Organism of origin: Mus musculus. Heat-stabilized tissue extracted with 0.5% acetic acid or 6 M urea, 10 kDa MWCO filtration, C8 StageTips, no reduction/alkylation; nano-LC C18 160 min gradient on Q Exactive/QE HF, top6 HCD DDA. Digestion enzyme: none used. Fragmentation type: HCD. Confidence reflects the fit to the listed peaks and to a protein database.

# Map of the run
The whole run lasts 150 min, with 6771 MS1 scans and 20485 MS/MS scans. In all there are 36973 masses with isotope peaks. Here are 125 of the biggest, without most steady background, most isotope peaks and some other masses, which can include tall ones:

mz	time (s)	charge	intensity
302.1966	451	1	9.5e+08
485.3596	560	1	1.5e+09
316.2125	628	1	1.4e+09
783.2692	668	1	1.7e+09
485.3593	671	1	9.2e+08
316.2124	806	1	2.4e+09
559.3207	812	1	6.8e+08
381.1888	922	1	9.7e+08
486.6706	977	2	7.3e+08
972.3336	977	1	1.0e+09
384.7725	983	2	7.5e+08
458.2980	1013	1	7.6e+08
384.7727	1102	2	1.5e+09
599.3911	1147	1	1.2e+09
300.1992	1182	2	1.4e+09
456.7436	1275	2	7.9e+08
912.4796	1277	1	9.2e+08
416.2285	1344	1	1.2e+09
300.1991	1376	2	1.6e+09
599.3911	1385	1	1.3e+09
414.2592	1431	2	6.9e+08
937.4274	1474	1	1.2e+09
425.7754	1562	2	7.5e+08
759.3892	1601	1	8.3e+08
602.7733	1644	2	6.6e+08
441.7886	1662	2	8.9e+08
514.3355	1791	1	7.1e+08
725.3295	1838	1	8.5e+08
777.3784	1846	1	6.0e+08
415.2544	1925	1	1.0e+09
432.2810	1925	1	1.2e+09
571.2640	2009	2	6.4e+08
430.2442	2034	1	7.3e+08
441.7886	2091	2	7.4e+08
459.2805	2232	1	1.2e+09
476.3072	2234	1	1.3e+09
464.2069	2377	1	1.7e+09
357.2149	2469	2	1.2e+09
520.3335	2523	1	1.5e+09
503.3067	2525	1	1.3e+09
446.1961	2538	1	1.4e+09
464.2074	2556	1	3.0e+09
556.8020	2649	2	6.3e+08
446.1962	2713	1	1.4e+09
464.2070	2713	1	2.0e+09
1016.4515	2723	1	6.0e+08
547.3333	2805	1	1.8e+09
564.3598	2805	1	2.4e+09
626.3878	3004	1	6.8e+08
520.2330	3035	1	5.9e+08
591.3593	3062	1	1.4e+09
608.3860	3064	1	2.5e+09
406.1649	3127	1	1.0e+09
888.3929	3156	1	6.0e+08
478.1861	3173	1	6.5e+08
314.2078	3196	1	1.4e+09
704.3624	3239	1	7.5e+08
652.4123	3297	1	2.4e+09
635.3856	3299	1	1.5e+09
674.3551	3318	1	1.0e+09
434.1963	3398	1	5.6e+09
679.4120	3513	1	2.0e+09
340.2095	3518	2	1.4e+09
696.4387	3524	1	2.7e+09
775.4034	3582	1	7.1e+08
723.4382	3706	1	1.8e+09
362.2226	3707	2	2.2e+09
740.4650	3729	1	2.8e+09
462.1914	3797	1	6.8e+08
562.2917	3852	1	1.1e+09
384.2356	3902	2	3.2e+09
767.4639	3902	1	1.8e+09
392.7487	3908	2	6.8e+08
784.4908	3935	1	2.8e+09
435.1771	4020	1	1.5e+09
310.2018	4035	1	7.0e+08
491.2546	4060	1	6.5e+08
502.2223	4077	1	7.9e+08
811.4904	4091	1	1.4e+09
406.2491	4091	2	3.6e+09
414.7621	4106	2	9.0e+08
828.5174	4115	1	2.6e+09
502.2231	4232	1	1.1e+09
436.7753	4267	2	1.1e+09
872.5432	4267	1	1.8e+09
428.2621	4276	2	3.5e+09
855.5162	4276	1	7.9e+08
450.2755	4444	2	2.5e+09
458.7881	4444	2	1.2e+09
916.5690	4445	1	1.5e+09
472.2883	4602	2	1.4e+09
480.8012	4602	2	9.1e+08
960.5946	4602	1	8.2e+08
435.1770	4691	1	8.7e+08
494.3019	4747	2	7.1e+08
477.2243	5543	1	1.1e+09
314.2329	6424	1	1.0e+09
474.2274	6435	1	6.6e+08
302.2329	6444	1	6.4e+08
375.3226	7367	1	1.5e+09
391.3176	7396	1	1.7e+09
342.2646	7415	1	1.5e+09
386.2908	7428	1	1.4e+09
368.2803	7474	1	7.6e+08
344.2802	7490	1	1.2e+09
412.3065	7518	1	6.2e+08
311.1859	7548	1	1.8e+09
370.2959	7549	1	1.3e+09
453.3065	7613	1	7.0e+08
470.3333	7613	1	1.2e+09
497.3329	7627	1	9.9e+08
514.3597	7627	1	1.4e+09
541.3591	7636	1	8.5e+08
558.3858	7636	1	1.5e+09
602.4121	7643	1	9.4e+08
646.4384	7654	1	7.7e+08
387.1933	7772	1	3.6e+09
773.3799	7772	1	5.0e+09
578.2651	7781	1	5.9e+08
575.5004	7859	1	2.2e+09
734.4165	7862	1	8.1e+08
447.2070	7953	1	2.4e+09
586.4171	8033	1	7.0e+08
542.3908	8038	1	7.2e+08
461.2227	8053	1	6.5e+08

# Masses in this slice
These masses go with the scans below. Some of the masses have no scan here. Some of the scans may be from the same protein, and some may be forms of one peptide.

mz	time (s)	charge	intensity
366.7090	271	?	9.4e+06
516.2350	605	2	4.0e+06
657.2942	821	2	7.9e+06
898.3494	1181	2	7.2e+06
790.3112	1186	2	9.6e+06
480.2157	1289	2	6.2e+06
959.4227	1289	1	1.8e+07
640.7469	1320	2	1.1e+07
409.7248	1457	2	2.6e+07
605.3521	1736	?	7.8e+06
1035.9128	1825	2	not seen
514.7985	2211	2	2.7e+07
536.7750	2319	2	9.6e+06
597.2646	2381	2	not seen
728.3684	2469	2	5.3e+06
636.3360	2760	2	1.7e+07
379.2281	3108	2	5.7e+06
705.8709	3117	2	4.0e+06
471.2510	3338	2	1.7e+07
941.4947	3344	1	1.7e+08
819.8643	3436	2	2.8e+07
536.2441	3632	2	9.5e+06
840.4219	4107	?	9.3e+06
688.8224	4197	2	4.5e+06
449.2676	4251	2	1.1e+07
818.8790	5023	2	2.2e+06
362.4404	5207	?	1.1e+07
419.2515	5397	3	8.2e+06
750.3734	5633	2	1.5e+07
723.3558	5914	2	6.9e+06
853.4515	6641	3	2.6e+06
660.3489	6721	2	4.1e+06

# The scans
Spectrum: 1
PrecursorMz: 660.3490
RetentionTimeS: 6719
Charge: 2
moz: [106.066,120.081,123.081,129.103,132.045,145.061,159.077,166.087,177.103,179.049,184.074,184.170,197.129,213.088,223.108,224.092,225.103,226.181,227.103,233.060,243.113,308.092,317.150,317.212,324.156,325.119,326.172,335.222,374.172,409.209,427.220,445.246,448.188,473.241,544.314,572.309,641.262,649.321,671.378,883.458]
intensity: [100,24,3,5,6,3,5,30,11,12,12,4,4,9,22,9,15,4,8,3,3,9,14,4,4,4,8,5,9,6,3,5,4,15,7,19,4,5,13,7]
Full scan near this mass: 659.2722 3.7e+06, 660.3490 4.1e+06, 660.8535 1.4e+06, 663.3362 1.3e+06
Peptide candidates:
- VPEFVVPDLTGF, probability 0.99
Source protein: Large ribosomal subunit protein mL41 (Mrpl41, Q9CQN7)
Identified fragments: 120.081 [immonium F] | 166.087 [y1] | 197.129 [b2] | 223.108 [y2] | 324.156 [y3] | 326.172 [b3] | 374.172 [internal PEF] | 427.220 [internal PDLT] | 445.246 [a4] | 473.241 [b4] | 544.314 [a5] | 572.309 [b5] | 649.321 [y6] | 671.378 [b6] | 883.458 [b8]

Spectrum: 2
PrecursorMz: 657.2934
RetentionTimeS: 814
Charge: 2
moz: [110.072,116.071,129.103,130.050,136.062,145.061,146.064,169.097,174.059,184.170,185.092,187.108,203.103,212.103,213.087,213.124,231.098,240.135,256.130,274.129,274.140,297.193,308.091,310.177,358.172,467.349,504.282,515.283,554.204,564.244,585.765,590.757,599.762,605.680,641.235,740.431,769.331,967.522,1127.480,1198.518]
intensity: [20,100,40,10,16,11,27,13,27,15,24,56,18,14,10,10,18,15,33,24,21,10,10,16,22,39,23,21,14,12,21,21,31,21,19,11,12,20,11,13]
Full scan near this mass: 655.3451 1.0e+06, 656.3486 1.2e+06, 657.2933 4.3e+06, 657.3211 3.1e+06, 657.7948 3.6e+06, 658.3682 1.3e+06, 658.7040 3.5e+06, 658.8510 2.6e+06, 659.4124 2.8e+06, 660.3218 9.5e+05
Peptide candidates:
- [Acetyl]-MENHSKQTEAP, probability 0.95
Source protein: Phospholipid scramblase 1 (Plscr1, Q9JJ00)
Identified fragments: 110.072 [immonium H] | 116.071 [y1] | 146.064 [a1] | 169.097 [y2-H2O] | 174.059 [b1] | 187.108 [y2] | 203.103 [internal TE-CO] | 213.087 [internal TE-H2O] | 231.098 [internal TE] | 554.204 [b4] | 564.244 [b9²⁺] | 590.757 [b10-H2O²⁺] | 599.762 [b10²⁺] | 641.235 [b5] | 769.331 [b6] | 1127.480 [b9] | 1198.518 [b10]

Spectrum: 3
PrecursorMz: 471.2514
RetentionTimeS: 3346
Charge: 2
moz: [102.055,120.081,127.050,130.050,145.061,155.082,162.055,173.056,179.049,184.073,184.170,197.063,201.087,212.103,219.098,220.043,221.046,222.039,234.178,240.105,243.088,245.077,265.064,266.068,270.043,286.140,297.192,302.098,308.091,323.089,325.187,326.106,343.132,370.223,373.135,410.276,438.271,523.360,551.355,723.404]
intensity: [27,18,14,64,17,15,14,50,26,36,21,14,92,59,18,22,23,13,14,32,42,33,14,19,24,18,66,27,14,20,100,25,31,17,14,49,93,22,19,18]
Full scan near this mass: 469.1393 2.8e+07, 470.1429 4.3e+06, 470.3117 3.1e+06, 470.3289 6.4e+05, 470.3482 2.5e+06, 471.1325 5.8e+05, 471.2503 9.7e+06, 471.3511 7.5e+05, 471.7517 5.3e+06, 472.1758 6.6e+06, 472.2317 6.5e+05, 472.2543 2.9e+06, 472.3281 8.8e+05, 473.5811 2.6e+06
Peptide candidates:
- PGGLLLGDEA, probability 0.99
Source protein: Peroxiredoxin-6 (Prdx6, O08709)
Identified fragments: 102.055 [immonium E] | 155.082 [b2] | 201.087 [y2-H2O] | 212.103 [b3] | 219.098 [y2] | 286.140 [internal LGD] | 297.192 [a4] | 302.098 [internal GDE] | 325.187 [b4] | 373.135 [y4-H2O] | 410.276 [a5] | 438.271 [b5] | 523.360 [a6] | 551.355 [b6] | 723.404 [b8]

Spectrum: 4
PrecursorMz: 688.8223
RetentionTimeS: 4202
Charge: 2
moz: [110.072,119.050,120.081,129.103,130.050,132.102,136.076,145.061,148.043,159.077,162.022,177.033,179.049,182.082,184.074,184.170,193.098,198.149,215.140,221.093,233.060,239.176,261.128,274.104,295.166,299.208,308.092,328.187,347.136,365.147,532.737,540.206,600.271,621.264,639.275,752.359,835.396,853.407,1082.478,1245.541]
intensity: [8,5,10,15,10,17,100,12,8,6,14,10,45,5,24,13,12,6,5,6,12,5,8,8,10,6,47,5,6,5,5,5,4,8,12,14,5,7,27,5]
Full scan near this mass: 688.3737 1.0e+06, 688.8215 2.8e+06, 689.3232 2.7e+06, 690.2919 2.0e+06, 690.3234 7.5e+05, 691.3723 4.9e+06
Peptide candidates:
- GEEHSVLTGDGYI, probability 0.99
Source protein: Lysosomal acid lipase/cholesteryl ester hydrolase (Lipa, Q9Z0M5)
Identified fragments: 110.072 [immonium H] | 132.102 [y1] | 136.076 [immonium Y] | 159.077 [a2] | 193.098 [internal GY-CO] | 215.140 [internal LT] | 221.093 [internal GY] | 274.104 [internal TGD] | 295.166 [y2] | 532.737 [b11-H2O²⁺] | 540.206 [b5] | 621.264 [b6-H2O] | 639.275 [b6] | 752.359 [b7] | 835.396 [b8-H2O] | 853.407 [b8] | 1082.478 [b11] | 1245.541 [b12]

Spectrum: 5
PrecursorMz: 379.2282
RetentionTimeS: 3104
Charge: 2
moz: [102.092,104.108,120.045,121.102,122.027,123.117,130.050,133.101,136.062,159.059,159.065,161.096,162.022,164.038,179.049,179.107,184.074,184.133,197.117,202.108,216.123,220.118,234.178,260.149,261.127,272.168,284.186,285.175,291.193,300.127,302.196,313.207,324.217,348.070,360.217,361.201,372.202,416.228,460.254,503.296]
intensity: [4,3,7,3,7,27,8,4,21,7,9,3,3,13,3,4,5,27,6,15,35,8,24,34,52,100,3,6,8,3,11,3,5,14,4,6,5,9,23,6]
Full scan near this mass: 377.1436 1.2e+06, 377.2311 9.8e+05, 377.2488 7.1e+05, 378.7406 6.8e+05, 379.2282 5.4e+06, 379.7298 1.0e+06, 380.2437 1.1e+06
Peptide candidates: not identified

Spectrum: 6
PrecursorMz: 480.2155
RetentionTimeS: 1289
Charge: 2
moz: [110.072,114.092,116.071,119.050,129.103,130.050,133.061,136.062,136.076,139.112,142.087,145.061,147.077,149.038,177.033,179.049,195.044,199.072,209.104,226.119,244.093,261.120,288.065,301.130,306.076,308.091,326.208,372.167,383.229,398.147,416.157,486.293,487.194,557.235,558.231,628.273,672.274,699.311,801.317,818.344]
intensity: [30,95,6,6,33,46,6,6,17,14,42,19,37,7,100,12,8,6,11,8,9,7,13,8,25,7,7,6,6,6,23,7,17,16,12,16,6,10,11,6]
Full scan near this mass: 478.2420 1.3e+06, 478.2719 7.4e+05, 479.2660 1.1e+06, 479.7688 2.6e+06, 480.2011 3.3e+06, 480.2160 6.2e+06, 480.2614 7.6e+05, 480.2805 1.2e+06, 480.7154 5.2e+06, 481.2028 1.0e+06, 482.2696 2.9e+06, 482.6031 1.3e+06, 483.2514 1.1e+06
Peptide candidates:
- [Acetyl]-VDYHAANQ, probability 0.99
Source protein: Alpha-actinin-4 (Actn4, P57780)
Identified fragments: 110.072 [immonium H] | 114.092 [a1] | 130.050 [y1-NH3] | 136.076 [immonium Y] | 142.087 [b1] | 147.077 [y1] | 209.104 [internal HA] | 244.093 [y2-NH3] | 261.120 [y2] | 301.130 [internal YH] | 372.167 [internal YHA] | 416.157 [internal DYH] | 487.194 [internal DYHA] | 557.235 [b4] | 628.273 [b5] | 699.311 [b6] | 801.317 [y7-NH3] | 818.344 [y7]

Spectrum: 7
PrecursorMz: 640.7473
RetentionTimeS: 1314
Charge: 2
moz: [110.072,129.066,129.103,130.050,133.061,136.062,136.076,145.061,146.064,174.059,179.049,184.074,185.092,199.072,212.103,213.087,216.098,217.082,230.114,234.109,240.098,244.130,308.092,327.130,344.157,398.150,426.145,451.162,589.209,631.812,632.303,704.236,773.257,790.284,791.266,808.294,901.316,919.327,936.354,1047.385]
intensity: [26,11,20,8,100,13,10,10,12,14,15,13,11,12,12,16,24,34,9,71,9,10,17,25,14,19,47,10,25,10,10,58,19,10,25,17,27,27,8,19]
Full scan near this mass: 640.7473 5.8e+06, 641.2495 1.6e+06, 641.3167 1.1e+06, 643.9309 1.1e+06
Peptide candidates:
- [Acetyl]-MDHYDSQQTN, probability 0.99
Source protein: Alpha-actinin-1 (Actn1, Q7TPR4)
Identified fragments: 110.072 [immonium H] | 133.061 [y1] | 136.076 [immonium Y] | 146.064 [a1] | 174.059 [b1] | 212.103 [internal QT-H2O] | 216.098 [y2-H2O] | 217.082 [y2-NH3] | 230.114 [internal QT] | 234.109 [y2] | 344.157 [y3-H2O] | 398.150 [a3] | 426.145 [b3] | 451.162 [b7-H2O²⁺] | 589.209 [b4] | 704.236 [b5] | 773.257 [b6-H2O] | 791.266 [b6] | 901.316 [b7-H2O] | 919.327 [b7] | 1047.385 [b8]

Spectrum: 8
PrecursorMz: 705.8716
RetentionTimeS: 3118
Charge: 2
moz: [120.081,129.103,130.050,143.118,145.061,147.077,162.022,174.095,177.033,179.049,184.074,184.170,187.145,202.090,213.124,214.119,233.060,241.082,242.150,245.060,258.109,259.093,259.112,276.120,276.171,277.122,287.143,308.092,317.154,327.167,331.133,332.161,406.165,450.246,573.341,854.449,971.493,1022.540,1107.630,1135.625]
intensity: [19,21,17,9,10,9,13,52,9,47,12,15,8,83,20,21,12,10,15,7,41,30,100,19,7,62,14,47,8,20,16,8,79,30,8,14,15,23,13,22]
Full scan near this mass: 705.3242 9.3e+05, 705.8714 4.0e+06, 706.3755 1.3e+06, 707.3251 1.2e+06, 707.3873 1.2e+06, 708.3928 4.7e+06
Peptide candidates:
- [Acetyl]-AVNLSRNGPALQE, probability 0.99
Source protein: Drebrin-like protein (Dbnl, Q62418)
Identified fragments: 130.050 [y1-H2O] | 213.124 [b2] | 258.109 [y2-H2O] | 259.093 [y2-NH3] | 276.120 [y2] | 327.167 [b3] | 854.449 [b8] | 971.493 [y9] | 1022.540 [b10] | 1107.630 [a11] | 1135.625 [b11]

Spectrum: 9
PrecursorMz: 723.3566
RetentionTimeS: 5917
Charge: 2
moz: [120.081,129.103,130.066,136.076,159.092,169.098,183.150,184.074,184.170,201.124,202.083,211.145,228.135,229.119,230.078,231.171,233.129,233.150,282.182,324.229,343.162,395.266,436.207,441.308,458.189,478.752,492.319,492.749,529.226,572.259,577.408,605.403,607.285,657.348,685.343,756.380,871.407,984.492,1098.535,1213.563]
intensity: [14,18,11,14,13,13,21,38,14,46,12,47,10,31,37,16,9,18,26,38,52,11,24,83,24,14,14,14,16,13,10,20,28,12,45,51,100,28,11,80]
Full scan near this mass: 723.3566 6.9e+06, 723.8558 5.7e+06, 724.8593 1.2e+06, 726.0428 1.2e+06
Peptide candidates:
- GGRDWLADINDIT, probability 0.99
Source protein: Lysosomal acid lipase/cholesteryl ester hydrolase (Lipa, Q9Z0M5)
Identified fragments: 159.092 [immonium W] | 233.150 [y2] | 343.162 [internal DIN] | 436.207 [b8²⁺] | 458.189 [internal DIND] | 492.749 [b9²⁺] | 572.259 [b5] | 607.285 [b11²⁺] | 657.348 [a6] | 685.343 [b6] | 756.380 [b7] | 871.407 [b8] | 984.492 [b9] | 1098.535 [b10] | 1213.563 [b11]

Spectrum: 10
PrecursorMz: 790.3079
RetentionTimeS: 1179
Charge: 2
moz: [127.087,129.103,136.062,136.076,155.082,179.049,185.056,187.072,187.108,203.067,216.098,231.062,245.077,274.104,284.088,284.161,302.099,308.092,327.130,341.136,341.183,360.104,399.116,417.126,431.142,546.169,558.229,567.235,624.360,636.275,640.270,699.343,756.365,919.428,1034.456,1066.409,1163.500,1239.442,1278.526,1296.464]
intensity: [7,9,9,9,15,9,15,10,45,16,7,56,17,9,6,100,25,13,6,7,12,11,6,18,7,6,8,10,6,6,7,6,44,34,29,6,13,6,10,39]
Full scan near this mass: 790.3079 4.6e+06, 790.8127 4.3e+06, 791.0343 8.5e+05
Peptide candidates:
- DDADEDYGRDSGPPA, probability 0.90
Source protein: Nuclear ubiquitous casein and cyclin-dependent kinase substrate 1 (Nucks1, Q80XU3)
Identified fragments: 127.087 [internal GP-CO] | 136.076 [immonium Y] | 155.082 [internal GP] | 187.072 [internal DA] | 187.108 [y2] | 203.067 [a2] | 231.062 [b2] | 245.077 [internal DE] | 274.104 [a3] | 284.088 [b3-H2O] | 284.161 [y3] | 302.099 [b3] | 341.183 [y4] | 360.104 [internal DED] | 399.116 [b4-H2O] | 417.126 [b4] | 431.142 [internal DADE] | 546.169 [b5] | 699.343 [y7] | 756.365 [y8] | 919.428 [y9] | 1034.456 [y10] | 1163.500 [y11] | 1239.442 [b11] | 1278.526 [y12] | 1296.464 [b12]

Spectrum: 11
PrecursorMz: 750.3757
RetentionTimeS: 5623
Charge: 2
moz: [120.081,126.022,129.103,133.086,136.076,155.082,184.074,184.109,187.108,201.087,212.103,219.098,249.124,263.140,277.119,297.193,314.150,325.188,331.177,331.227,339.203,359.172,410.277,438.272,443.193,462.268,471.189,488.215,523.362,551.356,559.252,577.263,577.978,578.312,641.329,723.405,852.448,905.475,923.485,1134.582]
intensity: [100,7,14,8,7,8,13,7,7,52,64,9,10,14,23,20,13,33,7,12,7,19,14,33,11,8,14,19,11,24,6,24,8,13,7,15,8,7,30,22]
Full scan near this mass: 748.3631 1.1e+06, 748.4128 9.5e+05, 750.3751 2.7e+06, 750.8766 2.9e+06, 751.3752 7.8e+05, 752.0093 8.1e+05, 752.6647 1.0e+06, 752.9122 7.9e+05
Relative to scan 3, the neutral mass is about 558.25 Da heavier. The peaks in common include that scan's b2, b3, b4, b5, b6, b8 and y2.
Peptide candidates:
- PGGLLLGDEAPNFEA, probability 0.99
Source protein: Peroxiredoxin-6 (Prdx6, O08709)
Identified fragments: 120.081 [immonium F] | 155.082 [b2] | 184.109 [a3] | 201.087 [y2-H2O] | 212.103 [b3] | 219.098 [y2] | 249.124 [internal FE-CO] | 277.119 [internal FE] | 297.193 [a4] | 325.188 [b4] | 359.172 [internal PNF] | 410.277 [a5] | 438.272 [b5] | 488.215 [internal PNFE] | 523.362 [a6] | 551.356 [b6] | 559.252 [y5-H2O] | 577.263 [y5] | 723.405 [b8] | 852.448 [b9] | 905.475 [b10-H2O] | 923.485 [b10] | 1134.582 [b12]

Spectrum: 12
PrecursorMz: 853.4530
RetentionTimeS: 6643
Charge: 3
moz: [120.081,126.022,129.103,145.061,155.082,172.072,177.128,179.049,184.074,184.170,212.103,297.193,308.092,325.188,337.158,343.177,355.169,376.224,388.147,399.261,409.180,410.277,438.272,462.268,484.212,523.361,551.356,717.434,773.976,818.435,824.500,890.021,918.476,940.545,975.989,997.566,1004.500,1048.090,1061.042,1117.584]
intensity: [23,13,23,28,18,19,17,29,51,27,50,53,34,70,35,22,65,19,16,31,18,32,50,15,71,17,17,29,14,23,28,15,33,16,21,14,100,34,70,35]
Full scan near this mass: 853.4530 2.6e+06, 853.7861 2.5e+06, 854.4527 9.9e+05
Relative to scan 11, this peptide measures about 1058.60 Da heavier. Recurring here: scan 11's b2, b3, b4, b5 and b6.
Peptide candidates:
- PGGLLLGDEAPNFEANTTIGRIRF, probability 0.90
Source protein: Peroxiredoxin-6 (Prdx6, O08709)
Identified fragments: 120.081 [immonium F] | 155.082 [b2] | 212.103 [b3] | 297.193 [a4] | 325.188 [b4] | 410.277 [a5] | 438.272 [b5] | 523.361 [a6] | 551.356 [b6] | 818.435 [y14²⁺] | 918.476 [y16²⁺] | 975.989 [y17²⁺] | 1004.500 [y18²⁺] | 1061.042 [y19²⁺] | 1117.584 [y20²⁺]

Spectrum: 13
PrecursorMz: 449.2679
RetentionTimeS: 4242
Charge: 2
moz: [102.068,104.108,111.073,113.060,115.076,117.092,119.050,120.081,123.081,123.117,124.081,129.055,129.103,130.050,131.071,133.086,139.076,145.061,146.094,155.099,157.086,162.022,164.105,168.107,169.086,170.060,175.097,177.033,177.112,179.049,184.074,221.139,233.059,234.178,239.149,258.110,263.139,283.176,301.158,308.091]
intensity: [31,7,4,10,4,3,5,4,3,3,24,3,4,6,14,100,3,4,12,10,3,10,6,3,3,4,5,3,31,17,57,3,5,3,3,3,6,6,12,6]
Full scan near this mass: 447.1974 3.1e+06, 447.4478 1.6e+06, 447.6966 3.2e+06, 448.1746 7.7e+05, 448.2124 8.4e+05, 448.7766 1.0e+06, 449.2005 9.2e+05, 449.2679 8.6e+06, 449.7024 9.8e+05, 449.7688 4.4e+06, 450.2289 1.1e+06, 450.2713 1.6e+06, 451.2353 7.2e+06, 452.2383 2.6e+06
Peptide candidates: unidentified

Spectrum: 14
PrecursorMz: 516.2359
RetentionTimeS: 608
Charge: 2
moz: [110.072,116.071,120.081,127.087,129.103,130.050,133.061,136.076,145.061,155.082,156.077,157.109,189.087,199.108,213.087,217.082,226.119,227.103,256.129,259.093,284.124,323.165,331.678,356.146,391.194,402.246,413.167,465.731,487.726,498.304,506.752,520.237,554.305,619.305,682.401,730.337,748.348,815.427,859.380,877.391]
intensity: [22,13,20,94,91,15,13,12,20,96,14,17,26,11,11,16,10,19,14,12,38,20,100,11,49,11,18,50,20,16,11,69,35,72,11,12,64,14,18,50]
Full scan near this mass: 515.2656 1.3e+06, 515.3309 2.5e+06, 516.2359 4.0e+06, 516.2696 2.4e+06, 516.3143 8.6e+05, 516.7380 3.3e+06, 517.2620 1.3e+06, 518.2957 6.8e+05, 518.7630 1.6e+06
Peptide candidates:
- GPEEVESRE, probability 0.98
Source protein: Envelope protein (Q61877)
Identified fragments: 127.087 [a2] | 130.050 [y1-H2O] | 155.082 [b2] | 189.087 [internal ES-CO] | 199.108 [internal PE-CO] | 217.082 [internal ES] | 227.103 [internal PE] | 256.129 [a3] | 259.093 [internal EE] | 284.124 [b3] | 356.146 [internal PEE] | 391.194 [y3] | 413.167 [b4] | 487.726 [y8²⁺] | 520.237 [y4] | 619.305 [y5] | 730.337 [y6-H2O] | 748.348 [y6] | 859.380 [y7-H2O] | 877.391 [y7]

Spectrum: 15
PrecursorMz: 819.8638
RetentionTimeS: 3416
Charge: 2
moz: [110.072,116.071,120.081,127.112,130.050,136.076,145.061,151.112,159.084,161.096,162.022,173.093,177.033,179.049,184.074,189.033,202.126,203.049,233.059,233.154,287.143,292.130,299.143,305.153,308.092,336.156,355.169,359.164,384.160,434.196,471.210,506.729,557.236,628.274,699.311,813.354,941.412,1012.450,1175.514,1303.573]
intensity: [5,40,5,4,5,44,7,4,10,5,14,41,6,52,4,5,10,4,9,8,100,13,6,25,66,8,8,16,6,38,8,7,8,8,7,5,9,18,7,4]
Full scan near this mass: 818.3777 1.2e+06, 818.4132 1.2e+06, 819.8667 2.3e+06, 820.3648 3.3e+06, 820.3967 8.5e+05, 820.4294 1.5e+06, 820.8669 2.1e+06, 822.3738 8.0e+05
Against scan 6, the neutral mass is about 679.30 Da heavier. Shared peaks include scan 6's b4, b5 and b6.
Peptide candidates:
- [Acetyl]-VDYHAANQAYQYGP, probability 0.99
Source protein: Alpha-actinin-4 (Actn4, P57780)
Identified fragments: 110.072 [immonium H] | 116.071 [y1] | 136.076 [immonium Y] | 173.093 [y2] | 336.156 [y3] | 471.210 [b8²⁺] | 506.729 [b9²⁺] | 557.236 [b4] | 628.274 [b5] | 699.311 [b6] | 813.354 [b7] | 941.412 [b8] | 1012.450 [b9] | 1175.514 [b10] | 1303.573 [b11]

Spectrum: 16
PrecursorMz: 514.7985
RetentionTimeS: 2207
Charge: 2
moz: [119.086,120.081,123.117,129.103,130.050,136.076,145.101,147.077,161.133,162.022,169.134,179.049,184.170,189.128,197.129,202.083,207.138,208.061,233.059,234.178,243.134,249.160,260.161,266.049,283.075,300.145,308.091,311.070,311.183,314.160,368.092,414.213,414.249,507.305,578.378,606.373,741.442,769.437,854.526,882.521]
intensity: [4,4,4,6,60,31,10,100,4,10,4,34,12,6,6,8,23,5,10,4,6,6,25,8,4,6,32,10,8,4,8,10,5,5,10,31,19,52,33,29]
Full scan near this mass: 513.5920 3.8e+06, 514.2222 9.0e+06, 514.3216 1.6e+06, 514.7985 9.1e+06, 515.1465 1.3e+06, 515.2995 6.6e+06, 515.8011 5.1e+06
Peptide candidates:
- GPRPVVYLQ, probability 0.99
Source protein: Lysosomal acid lipase/cholesteryl ester hydrolase (Lipa, Q9Z0M5)
Identified fragments: 130.050 [y1-NH3] | 136.076 [immonium Y] | 147.077 [y1] | 169.134 [internal PV-CO] | 197.129 [internal PV] | 243.134 [y2-NH3] | 260.161 [y2] | 311.183 [b3] | 507.305 [b5] | 578.378 [a6] | 606.373 [b6] | 741.442 [a7] | 769.437 [b7] | 854.526 [a8] | 882.521 [b8]

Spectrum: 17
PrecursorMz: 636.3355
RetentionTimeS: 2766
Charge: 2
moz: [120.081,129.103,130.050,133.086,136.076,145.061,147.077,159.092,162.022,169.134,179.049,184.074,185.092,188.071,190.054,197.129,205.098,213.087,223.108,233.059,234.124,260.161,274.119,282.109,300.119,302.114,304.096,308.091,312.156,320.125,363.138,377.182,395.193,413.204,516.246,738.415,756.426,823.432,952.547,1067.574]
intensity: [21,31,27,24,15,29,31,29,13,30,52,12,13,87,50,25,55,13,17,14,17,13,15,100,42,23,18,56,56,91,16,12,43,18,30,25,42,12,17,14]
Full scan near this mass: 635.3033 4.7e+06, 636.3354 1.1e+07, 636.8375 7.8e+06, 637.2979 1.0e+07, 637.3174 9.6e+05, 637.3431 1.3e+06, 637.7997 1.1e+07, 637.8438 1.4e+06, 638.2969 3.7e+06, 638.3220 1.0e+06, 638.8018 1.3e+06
Peptide candidates:
- TGTKPVATPVDW, probability 0.90
Source protein: Peroxiredoxin-6 (Prdx6, O08709)
Identified fragments: 159.092 [immonium W] | 205.098 [y1] | 302.114 [y2-H2O] | 312.156 [internal PVD] | 320.125 [y2] | 413.204 [internal TPVD] | 516.246 [y4] | 738.415 [b8-H2O] | 756.426 [b8] | 952.547 [b10] | 1067.574 [b11]

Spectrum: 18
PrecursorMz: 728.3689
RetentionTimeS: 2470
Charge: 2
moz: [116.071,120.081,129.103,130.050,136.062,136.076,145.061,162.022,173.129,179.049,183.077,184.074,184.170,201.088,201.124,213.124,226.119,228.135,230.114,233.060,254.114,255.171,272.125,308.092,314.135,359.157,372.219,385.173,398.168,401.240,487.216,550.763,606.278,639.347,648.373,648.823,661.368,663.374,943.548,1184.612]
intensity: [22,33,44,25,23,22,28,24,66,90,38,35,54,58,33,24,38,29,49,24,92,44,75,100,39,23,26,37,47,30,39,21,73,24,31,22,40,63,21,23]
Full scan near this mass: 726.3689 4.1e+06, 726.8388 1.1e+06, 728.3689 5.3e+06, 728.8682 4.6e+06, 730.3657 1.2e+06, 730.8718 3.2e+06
Peptide candidates:
- [Acetyl]-ASASGAMAKHEQIL, probability 0.90
Source protein: Vesicle-associated membrane protein-associated protein A (Vapa, Q9WV55)
Identified fragments: 183.077 [b2-H2O] | 201.088 [b2] | 254.114 [b3-H2O] | 272.125 [b3] | 359.157 [b4] | 398.168 [b5-H2O] | 487.216 [b6] | 606.278 [b12²⁺] | 639.347 [y5] | 1184.612 [y11]

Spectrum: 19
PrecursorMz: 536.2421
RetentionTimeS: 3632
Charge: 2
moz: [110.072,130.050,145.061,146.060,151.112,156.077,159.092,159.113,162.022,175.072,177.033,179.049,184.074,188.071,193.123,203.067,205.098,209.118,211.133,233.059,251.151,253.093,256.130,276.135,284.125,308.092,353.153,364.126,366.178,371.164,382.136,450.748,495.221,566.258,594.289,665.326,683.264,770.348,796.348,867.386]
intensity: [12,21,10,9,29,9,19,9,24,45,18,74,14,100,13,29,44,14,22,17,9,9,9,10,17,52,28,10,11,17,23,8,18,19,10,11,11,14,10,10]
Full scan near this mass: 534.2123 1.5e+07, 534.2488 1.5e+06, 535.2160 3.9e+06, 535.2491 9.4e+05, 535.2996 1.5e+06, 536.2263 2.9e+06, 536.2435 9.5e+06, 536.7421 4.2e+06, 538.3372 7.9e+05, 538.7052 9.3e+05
Peptide candidates:
- DSVEDHLAW, probability 0.99
Source protein: Peroxiredoxin-6 (Prdx6, O08709)
Identified fragments: 110.072 [immonium H] | 159.092 [immonium W] | 175.072 [a2] | 203.067 [b2] | 205.098 [y1] | 276.135 [y2] | 284.125 [b3-H2O] | 364.126 [internal EDH-H2O] | 366.178 [internal DHL] | 382.136 [internal EDH] | 495.221 [internal EDHL] | 683.264 [b6] | 770.348 [y6] | 796.348 [b7] | 867.386 [b8]

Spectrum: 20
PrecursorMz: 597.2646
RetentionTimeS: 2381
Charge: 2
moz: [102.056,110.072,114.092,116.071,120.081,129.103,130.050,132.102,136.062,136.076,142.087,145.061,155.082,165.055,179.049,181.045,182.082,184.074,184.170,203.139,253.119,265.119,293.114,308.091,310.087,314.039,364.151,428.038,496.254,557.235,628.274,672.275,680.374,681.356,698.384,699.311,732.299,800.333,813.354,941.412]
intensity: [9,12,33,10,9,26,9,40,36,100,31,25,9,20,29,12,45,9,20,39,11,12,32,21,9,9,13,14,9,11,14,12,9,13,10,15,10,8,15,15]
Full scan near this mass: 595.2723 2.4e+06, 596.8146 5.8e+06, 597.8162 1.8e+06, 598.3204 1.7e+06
Against scan 6, this peptide measures about 234.10 Da heavier. The peaks in common include scan 6's b1, b4, b5 and b6.
Peptide candidates:
- [Acetyl]-VDYHAANQAY, probability 0.99
Source protein: Alpha-actinin-4 (Actn4, P57780)
Identified fragments: 110.072 [immonium H] | 114.092 [a1] | 136.076 [immonium Y] | 142.087 [b1] | 182.082 [y1] | 253.119 [y2] | 364.151 [y3-NH3] | 557.235 [b4] | 628.274 [b5] | 699.311 [b6] | 813.354 [b7] | 941.412 [b8]

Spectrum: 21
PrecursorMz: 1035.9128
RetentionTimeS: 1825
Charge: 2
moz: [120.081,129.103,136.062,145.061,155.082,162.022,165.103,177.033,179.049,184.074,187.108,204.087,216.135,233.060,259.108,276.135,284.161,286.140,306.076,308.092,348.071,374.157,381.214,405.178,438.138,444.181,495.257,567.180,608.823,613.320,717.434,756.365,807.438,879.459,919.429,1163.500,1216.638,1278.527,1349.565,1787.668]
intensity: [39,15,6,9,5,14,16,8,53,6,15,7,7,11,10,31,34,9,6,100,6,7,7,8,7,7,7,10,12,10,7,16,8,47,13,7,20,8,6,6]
Compared with scan 10, the neutral mass is about 491.21 Da heavier. Recurring here: scan 10's y2, y3, y8, y9, y11 and y12. Moved by the same mass: that scan's b12 to 1787.668 (b16 here).
Peptide candidates:
- FQESDDADEDYGRDSGPPA, probability 0.99
Source protein: Nuclear ubiquitous casein and cyclin-dependent kinase substrate 1 (Nucks1, Q80XU3)
Identified fragments: 120.081 [immonium F] | 187.108 [y2] | 259.108 [b2-NH3] | 276.135 [b2] | 284.161 [y3] | 405.178 [b3] | 756.365 [y8] | 919.429 [y9] | 1163.500 [y11] | 1278.527 [y12] | 1349.565 [y13] | 1787.668 [b16]

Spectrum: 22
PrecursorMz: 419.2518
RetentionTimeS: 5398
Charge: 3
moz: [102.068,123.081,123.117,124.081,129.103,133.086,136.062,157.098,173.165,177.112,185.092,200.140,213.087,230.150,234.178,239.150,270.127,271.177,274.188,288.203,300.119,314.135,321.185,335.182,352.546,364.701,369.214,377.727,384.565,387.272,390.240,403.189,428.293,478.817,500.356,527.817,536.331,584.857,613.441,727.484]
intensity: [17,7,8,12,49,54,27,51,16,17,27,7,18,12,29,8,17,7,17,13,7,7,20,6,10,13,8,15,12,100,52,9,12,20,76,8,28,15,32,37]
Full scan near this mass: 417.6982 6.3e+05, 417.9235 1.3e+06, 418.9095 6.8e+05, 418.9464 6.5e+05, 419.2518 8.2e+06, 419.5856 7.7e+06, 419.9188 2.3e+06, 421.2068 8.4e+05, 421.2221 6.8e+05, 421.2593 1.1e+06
Peptide candidates:
- SPDTKNLLVRL, probability 0.90
Source protein: Phenazine biosynthesis-like domain-containing protein 2 (Pbld2, Q9CXN7)
Identified fragments: 157.098 [a2] | 185.092 [b2] | 213.087 [internal PD] | 230.150 [internal TK] | 271.177 [y2-NH3] | 288.203 [y2] | 300.119 [b3] | 314.135 [internal PDT] | 387.272 [y3] | 390.240 [y10³⁺] | 428.293 [y7²⁺] | 478.817 [y8²⁺] | 500.356 [y4] | 527.817 [y9-NH3²⁺] | 536.331 [y9²⁺] | 584.857 [y10²⁺] | 613.441 [y5] | 727.484 [y6]

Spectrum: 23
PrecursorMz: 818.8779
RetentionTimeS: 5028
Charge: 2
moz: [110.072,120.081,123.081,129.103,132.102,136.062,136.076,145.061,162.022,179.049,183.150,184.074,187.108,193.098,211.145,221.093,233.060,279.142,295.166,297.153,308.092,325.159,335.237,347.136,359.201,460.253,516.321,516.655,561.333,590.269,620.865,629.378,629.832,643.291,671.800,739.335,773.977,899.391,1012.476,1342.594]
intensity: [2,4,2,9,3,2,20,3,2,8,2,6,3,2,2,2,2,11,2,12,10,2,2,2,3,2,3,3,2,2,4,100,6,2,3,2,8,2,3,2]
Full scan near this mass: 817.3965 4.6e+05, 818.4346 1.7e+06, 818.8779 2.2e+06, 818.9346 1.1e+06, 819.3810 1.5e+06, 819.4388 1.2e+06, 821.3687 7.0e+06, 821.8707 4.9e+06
Relative to scan 4, the neutral mass is about 260.11 Da heavier. The peaks in common include that scan's y1 and y2. Moved by the same mass: that scan's b6 to 899.391 (b8 here), b7 to 1012.476 (b9 here), b11 to 1342.594 (b13 here).
Peptide candidates:
- YPGEEHSVLTGDGYI, probability 0.90
Source protein: Lysosomal acid lipase/cholesteryl ester hydrolase (Lipa, Q9Z0M5)
Identified fragments: 110.072 [immonium H] | 132.102 [y1] | 136.076 [immonium Y] | 295.166 [y2] | 643.291 [b12²⁺] | 671.800 [b13²⁺] | 899.391 [b8] | 1012.476 [b9] | 1342.594 [b13]

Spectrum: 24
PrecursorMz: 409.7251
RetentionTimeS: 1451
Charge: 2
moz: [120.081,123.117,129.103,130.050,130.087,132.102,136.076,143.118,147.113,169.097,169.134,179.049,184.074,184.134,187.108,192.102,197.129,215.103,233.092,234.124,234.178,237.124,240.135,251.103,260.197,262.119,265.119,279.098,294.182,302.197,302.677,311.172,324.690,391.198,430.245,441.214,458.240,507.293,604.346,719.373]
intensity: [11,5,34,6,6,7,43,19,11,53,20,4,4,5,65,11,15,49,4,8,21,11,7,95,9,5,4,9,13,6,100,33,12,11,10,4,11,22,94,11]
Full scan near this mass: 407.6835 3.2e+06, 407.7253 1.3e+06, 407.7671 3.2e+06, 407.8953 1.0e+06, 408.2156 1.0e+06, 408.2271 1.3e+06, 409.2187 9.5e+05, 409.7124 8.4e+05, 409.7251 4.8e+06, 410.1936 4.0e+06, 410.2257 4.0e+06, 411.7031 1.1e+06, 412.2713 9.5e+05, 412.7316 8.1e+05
Peptide candidates:
- VDPVNFK, probability 0.90
Identified fragments: 120.081 [immonium F] | 129.103 [y1-H2O] | 130.087 [y1-NH3] | 147.113 [y1] | 169.134 [internal PV-CO] | 187.108 [a2] | 197.129 [internal PV] | 215.103 [b2] | 234.124 [internal NF-CO] | 262.119 [internal NF] | 294.182 [y2] | 302.677 [y5²⁺] | 311.172 [internal PVN] | 391.198 [y3-NH3] | 458.240 [internal PVNF] | 507.293 [y4] | 604.346 [y5] | 719.373 [y6]

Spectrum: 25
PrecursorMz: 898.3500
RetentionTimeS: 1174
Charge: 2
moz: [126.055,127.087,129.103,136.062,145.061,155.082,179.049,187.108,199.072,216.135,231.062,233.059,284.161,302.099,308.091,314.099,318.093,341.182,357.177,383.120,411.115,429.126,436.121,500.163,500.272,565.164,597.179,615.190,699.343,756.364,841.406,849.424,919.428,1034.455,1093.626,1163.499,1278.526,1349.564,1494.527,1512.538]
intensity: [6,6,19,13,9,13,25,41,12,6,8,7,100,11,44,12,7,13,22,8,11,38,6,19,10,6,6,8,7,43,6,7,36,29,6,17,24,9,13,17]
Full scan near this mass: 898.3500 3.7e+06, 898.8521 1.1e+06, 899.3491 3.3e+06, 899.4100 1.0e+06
Compared with scan 10, the neutral mass is about 216.08 Da heavier. Shared peaks include that scan's y3, y4, y7, y8, y9, y10, y11 and y12. Moved by the same mass: scan 10's b12 to 1512.538 (b14 here).
Peptide candidates:
- ESDDADEDYGRDSGPPA, probability 0.99
Source protein: Nuclear ubiquitous casein and cyclin-dependent kinase substrate 1 (Nucks1, Q80XU3)
Identified fragments: 127.087 [internal GP-CO] | 145.061 [internal SG] | 155.082 [internal GP] | 187.108 [y2] | 199.072 [b2-H2O] | 231.062 [internal DD] | 284.161 [y3] | 302.099 [internal DDA] | 314.099 [b3-H2O] | 318.093 [internal SDD] | 341.182 [y4] | 429.126 [b4-H2O] | 500.163 [b5-H2O] | 615.190 [b6-H2O] | 699.343 [y7] | 756.364 [y8] | 919.428 [y9] | 1034.455 [y10] | 1163.499 [y11] | 1278.526 [y12] | 1349.564 [y13] | 1494.527 [b14-H2O] | 1512.538 [b14]

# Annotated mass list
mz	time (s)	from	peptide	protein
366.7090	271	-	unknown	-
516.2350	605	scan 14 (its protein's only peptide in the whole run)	GPEEVESRE	Envelope protein (Q61877) (rests on one peptide)
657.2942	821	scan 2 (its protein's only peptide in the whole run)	[Acetyl]-MENHSKQTEAP	Plscr1 (rests on one peptide)
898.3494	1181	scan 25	ESDDADEDYGRDSGPPA	Nucks1
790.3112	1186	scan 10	DDADEDYGRDSGPPA	Nucks1
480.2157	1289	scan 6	[Acetyl]-VDYHAANQ	Actn4
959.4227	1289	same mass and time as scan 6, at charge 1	[Acetyl]-VDYHAANQ	Actn4
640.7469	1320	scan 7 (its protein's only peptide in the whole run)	[Acetyl]-MDHYDSQQTN	Actn1 (rests on one peptide)
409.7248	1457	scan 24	VDPVNFK	-
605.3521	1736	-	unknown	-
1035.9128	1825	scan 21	FQESDDADEDYGRDSGPPA	Nucks1
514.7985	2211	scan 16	GPRPVVYLQ	Lipa
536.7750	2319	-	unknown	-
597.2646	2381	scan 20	[Acetyl]-VDYHAANQAY	Actn4
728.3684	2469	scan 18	[Acetyl]-ASASGAMAKHEQIL	Vapa
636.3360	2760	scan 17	TGTKPVATPVDW	Prdx6
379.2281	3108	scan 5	unknown	-
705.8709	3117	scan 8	[Acetyl]-AVNLSRNGPALQE	Dbnl
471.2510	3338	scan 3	PGGLLLGDEA	Prdx6
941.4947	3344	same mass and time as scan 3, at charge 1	PGGLLLGDEA	Prdx6
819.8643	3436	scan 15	[Acetyl]-VDYHAANQAYQYGP	Actn4
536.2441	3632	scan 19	DSVEDHLAW	Prdx6
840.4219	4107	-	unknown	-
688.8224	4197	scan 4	GEEHSVLTGDGYI	Lipa
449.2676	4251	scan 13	unknown	-
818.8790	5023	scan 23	YPGEEHSVLTGDGYI	Lipa
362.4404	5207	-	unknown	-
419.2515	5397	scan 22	SPDTKNLLVRL	Pbld2
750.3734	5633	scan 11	PGGLLLGDEAPNFEA	Prdx6
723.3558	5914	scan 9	GGRDWLADINDIT	Lipa
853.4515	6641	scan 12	PGGLLLGDEAPNFEANTTIGRIRF	Prdx6
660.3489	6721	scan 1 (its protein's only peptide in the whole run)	VPEFVVPDLTGF	Mrpl41 (rests on one peptide)

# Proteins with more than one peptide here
- Scans 3, 11, 12, 17 and 19: 5 peptides of Peroxiredoxin-6 (Prdx6, O08709). These scans cover residues 2-25, 74-82 and 170-181 of its 224 residues.
- Scans 4, 9, 16 and 23: 4 peptides of Lysosomal acid lipase/cholesteryl ester hydrolase (Lipa, Q9Z0M5). These scans cover residues 44-58, 75-83 and 340-352 of its 397 residues.
- Scans 6, 15 and 20: 3 peptides of Alpha-actinin-4 (Actn4, P57780). These scans cover residues 2-15 of its 912 residues.
- Scans 10, 21 and 25: 3 peptides of Nuclear ubiquitous casein and cyclin-dependent kinase substrate 1 (Nucks1, Q80XU3). These scans cover residues 16-34 of its 234 residues.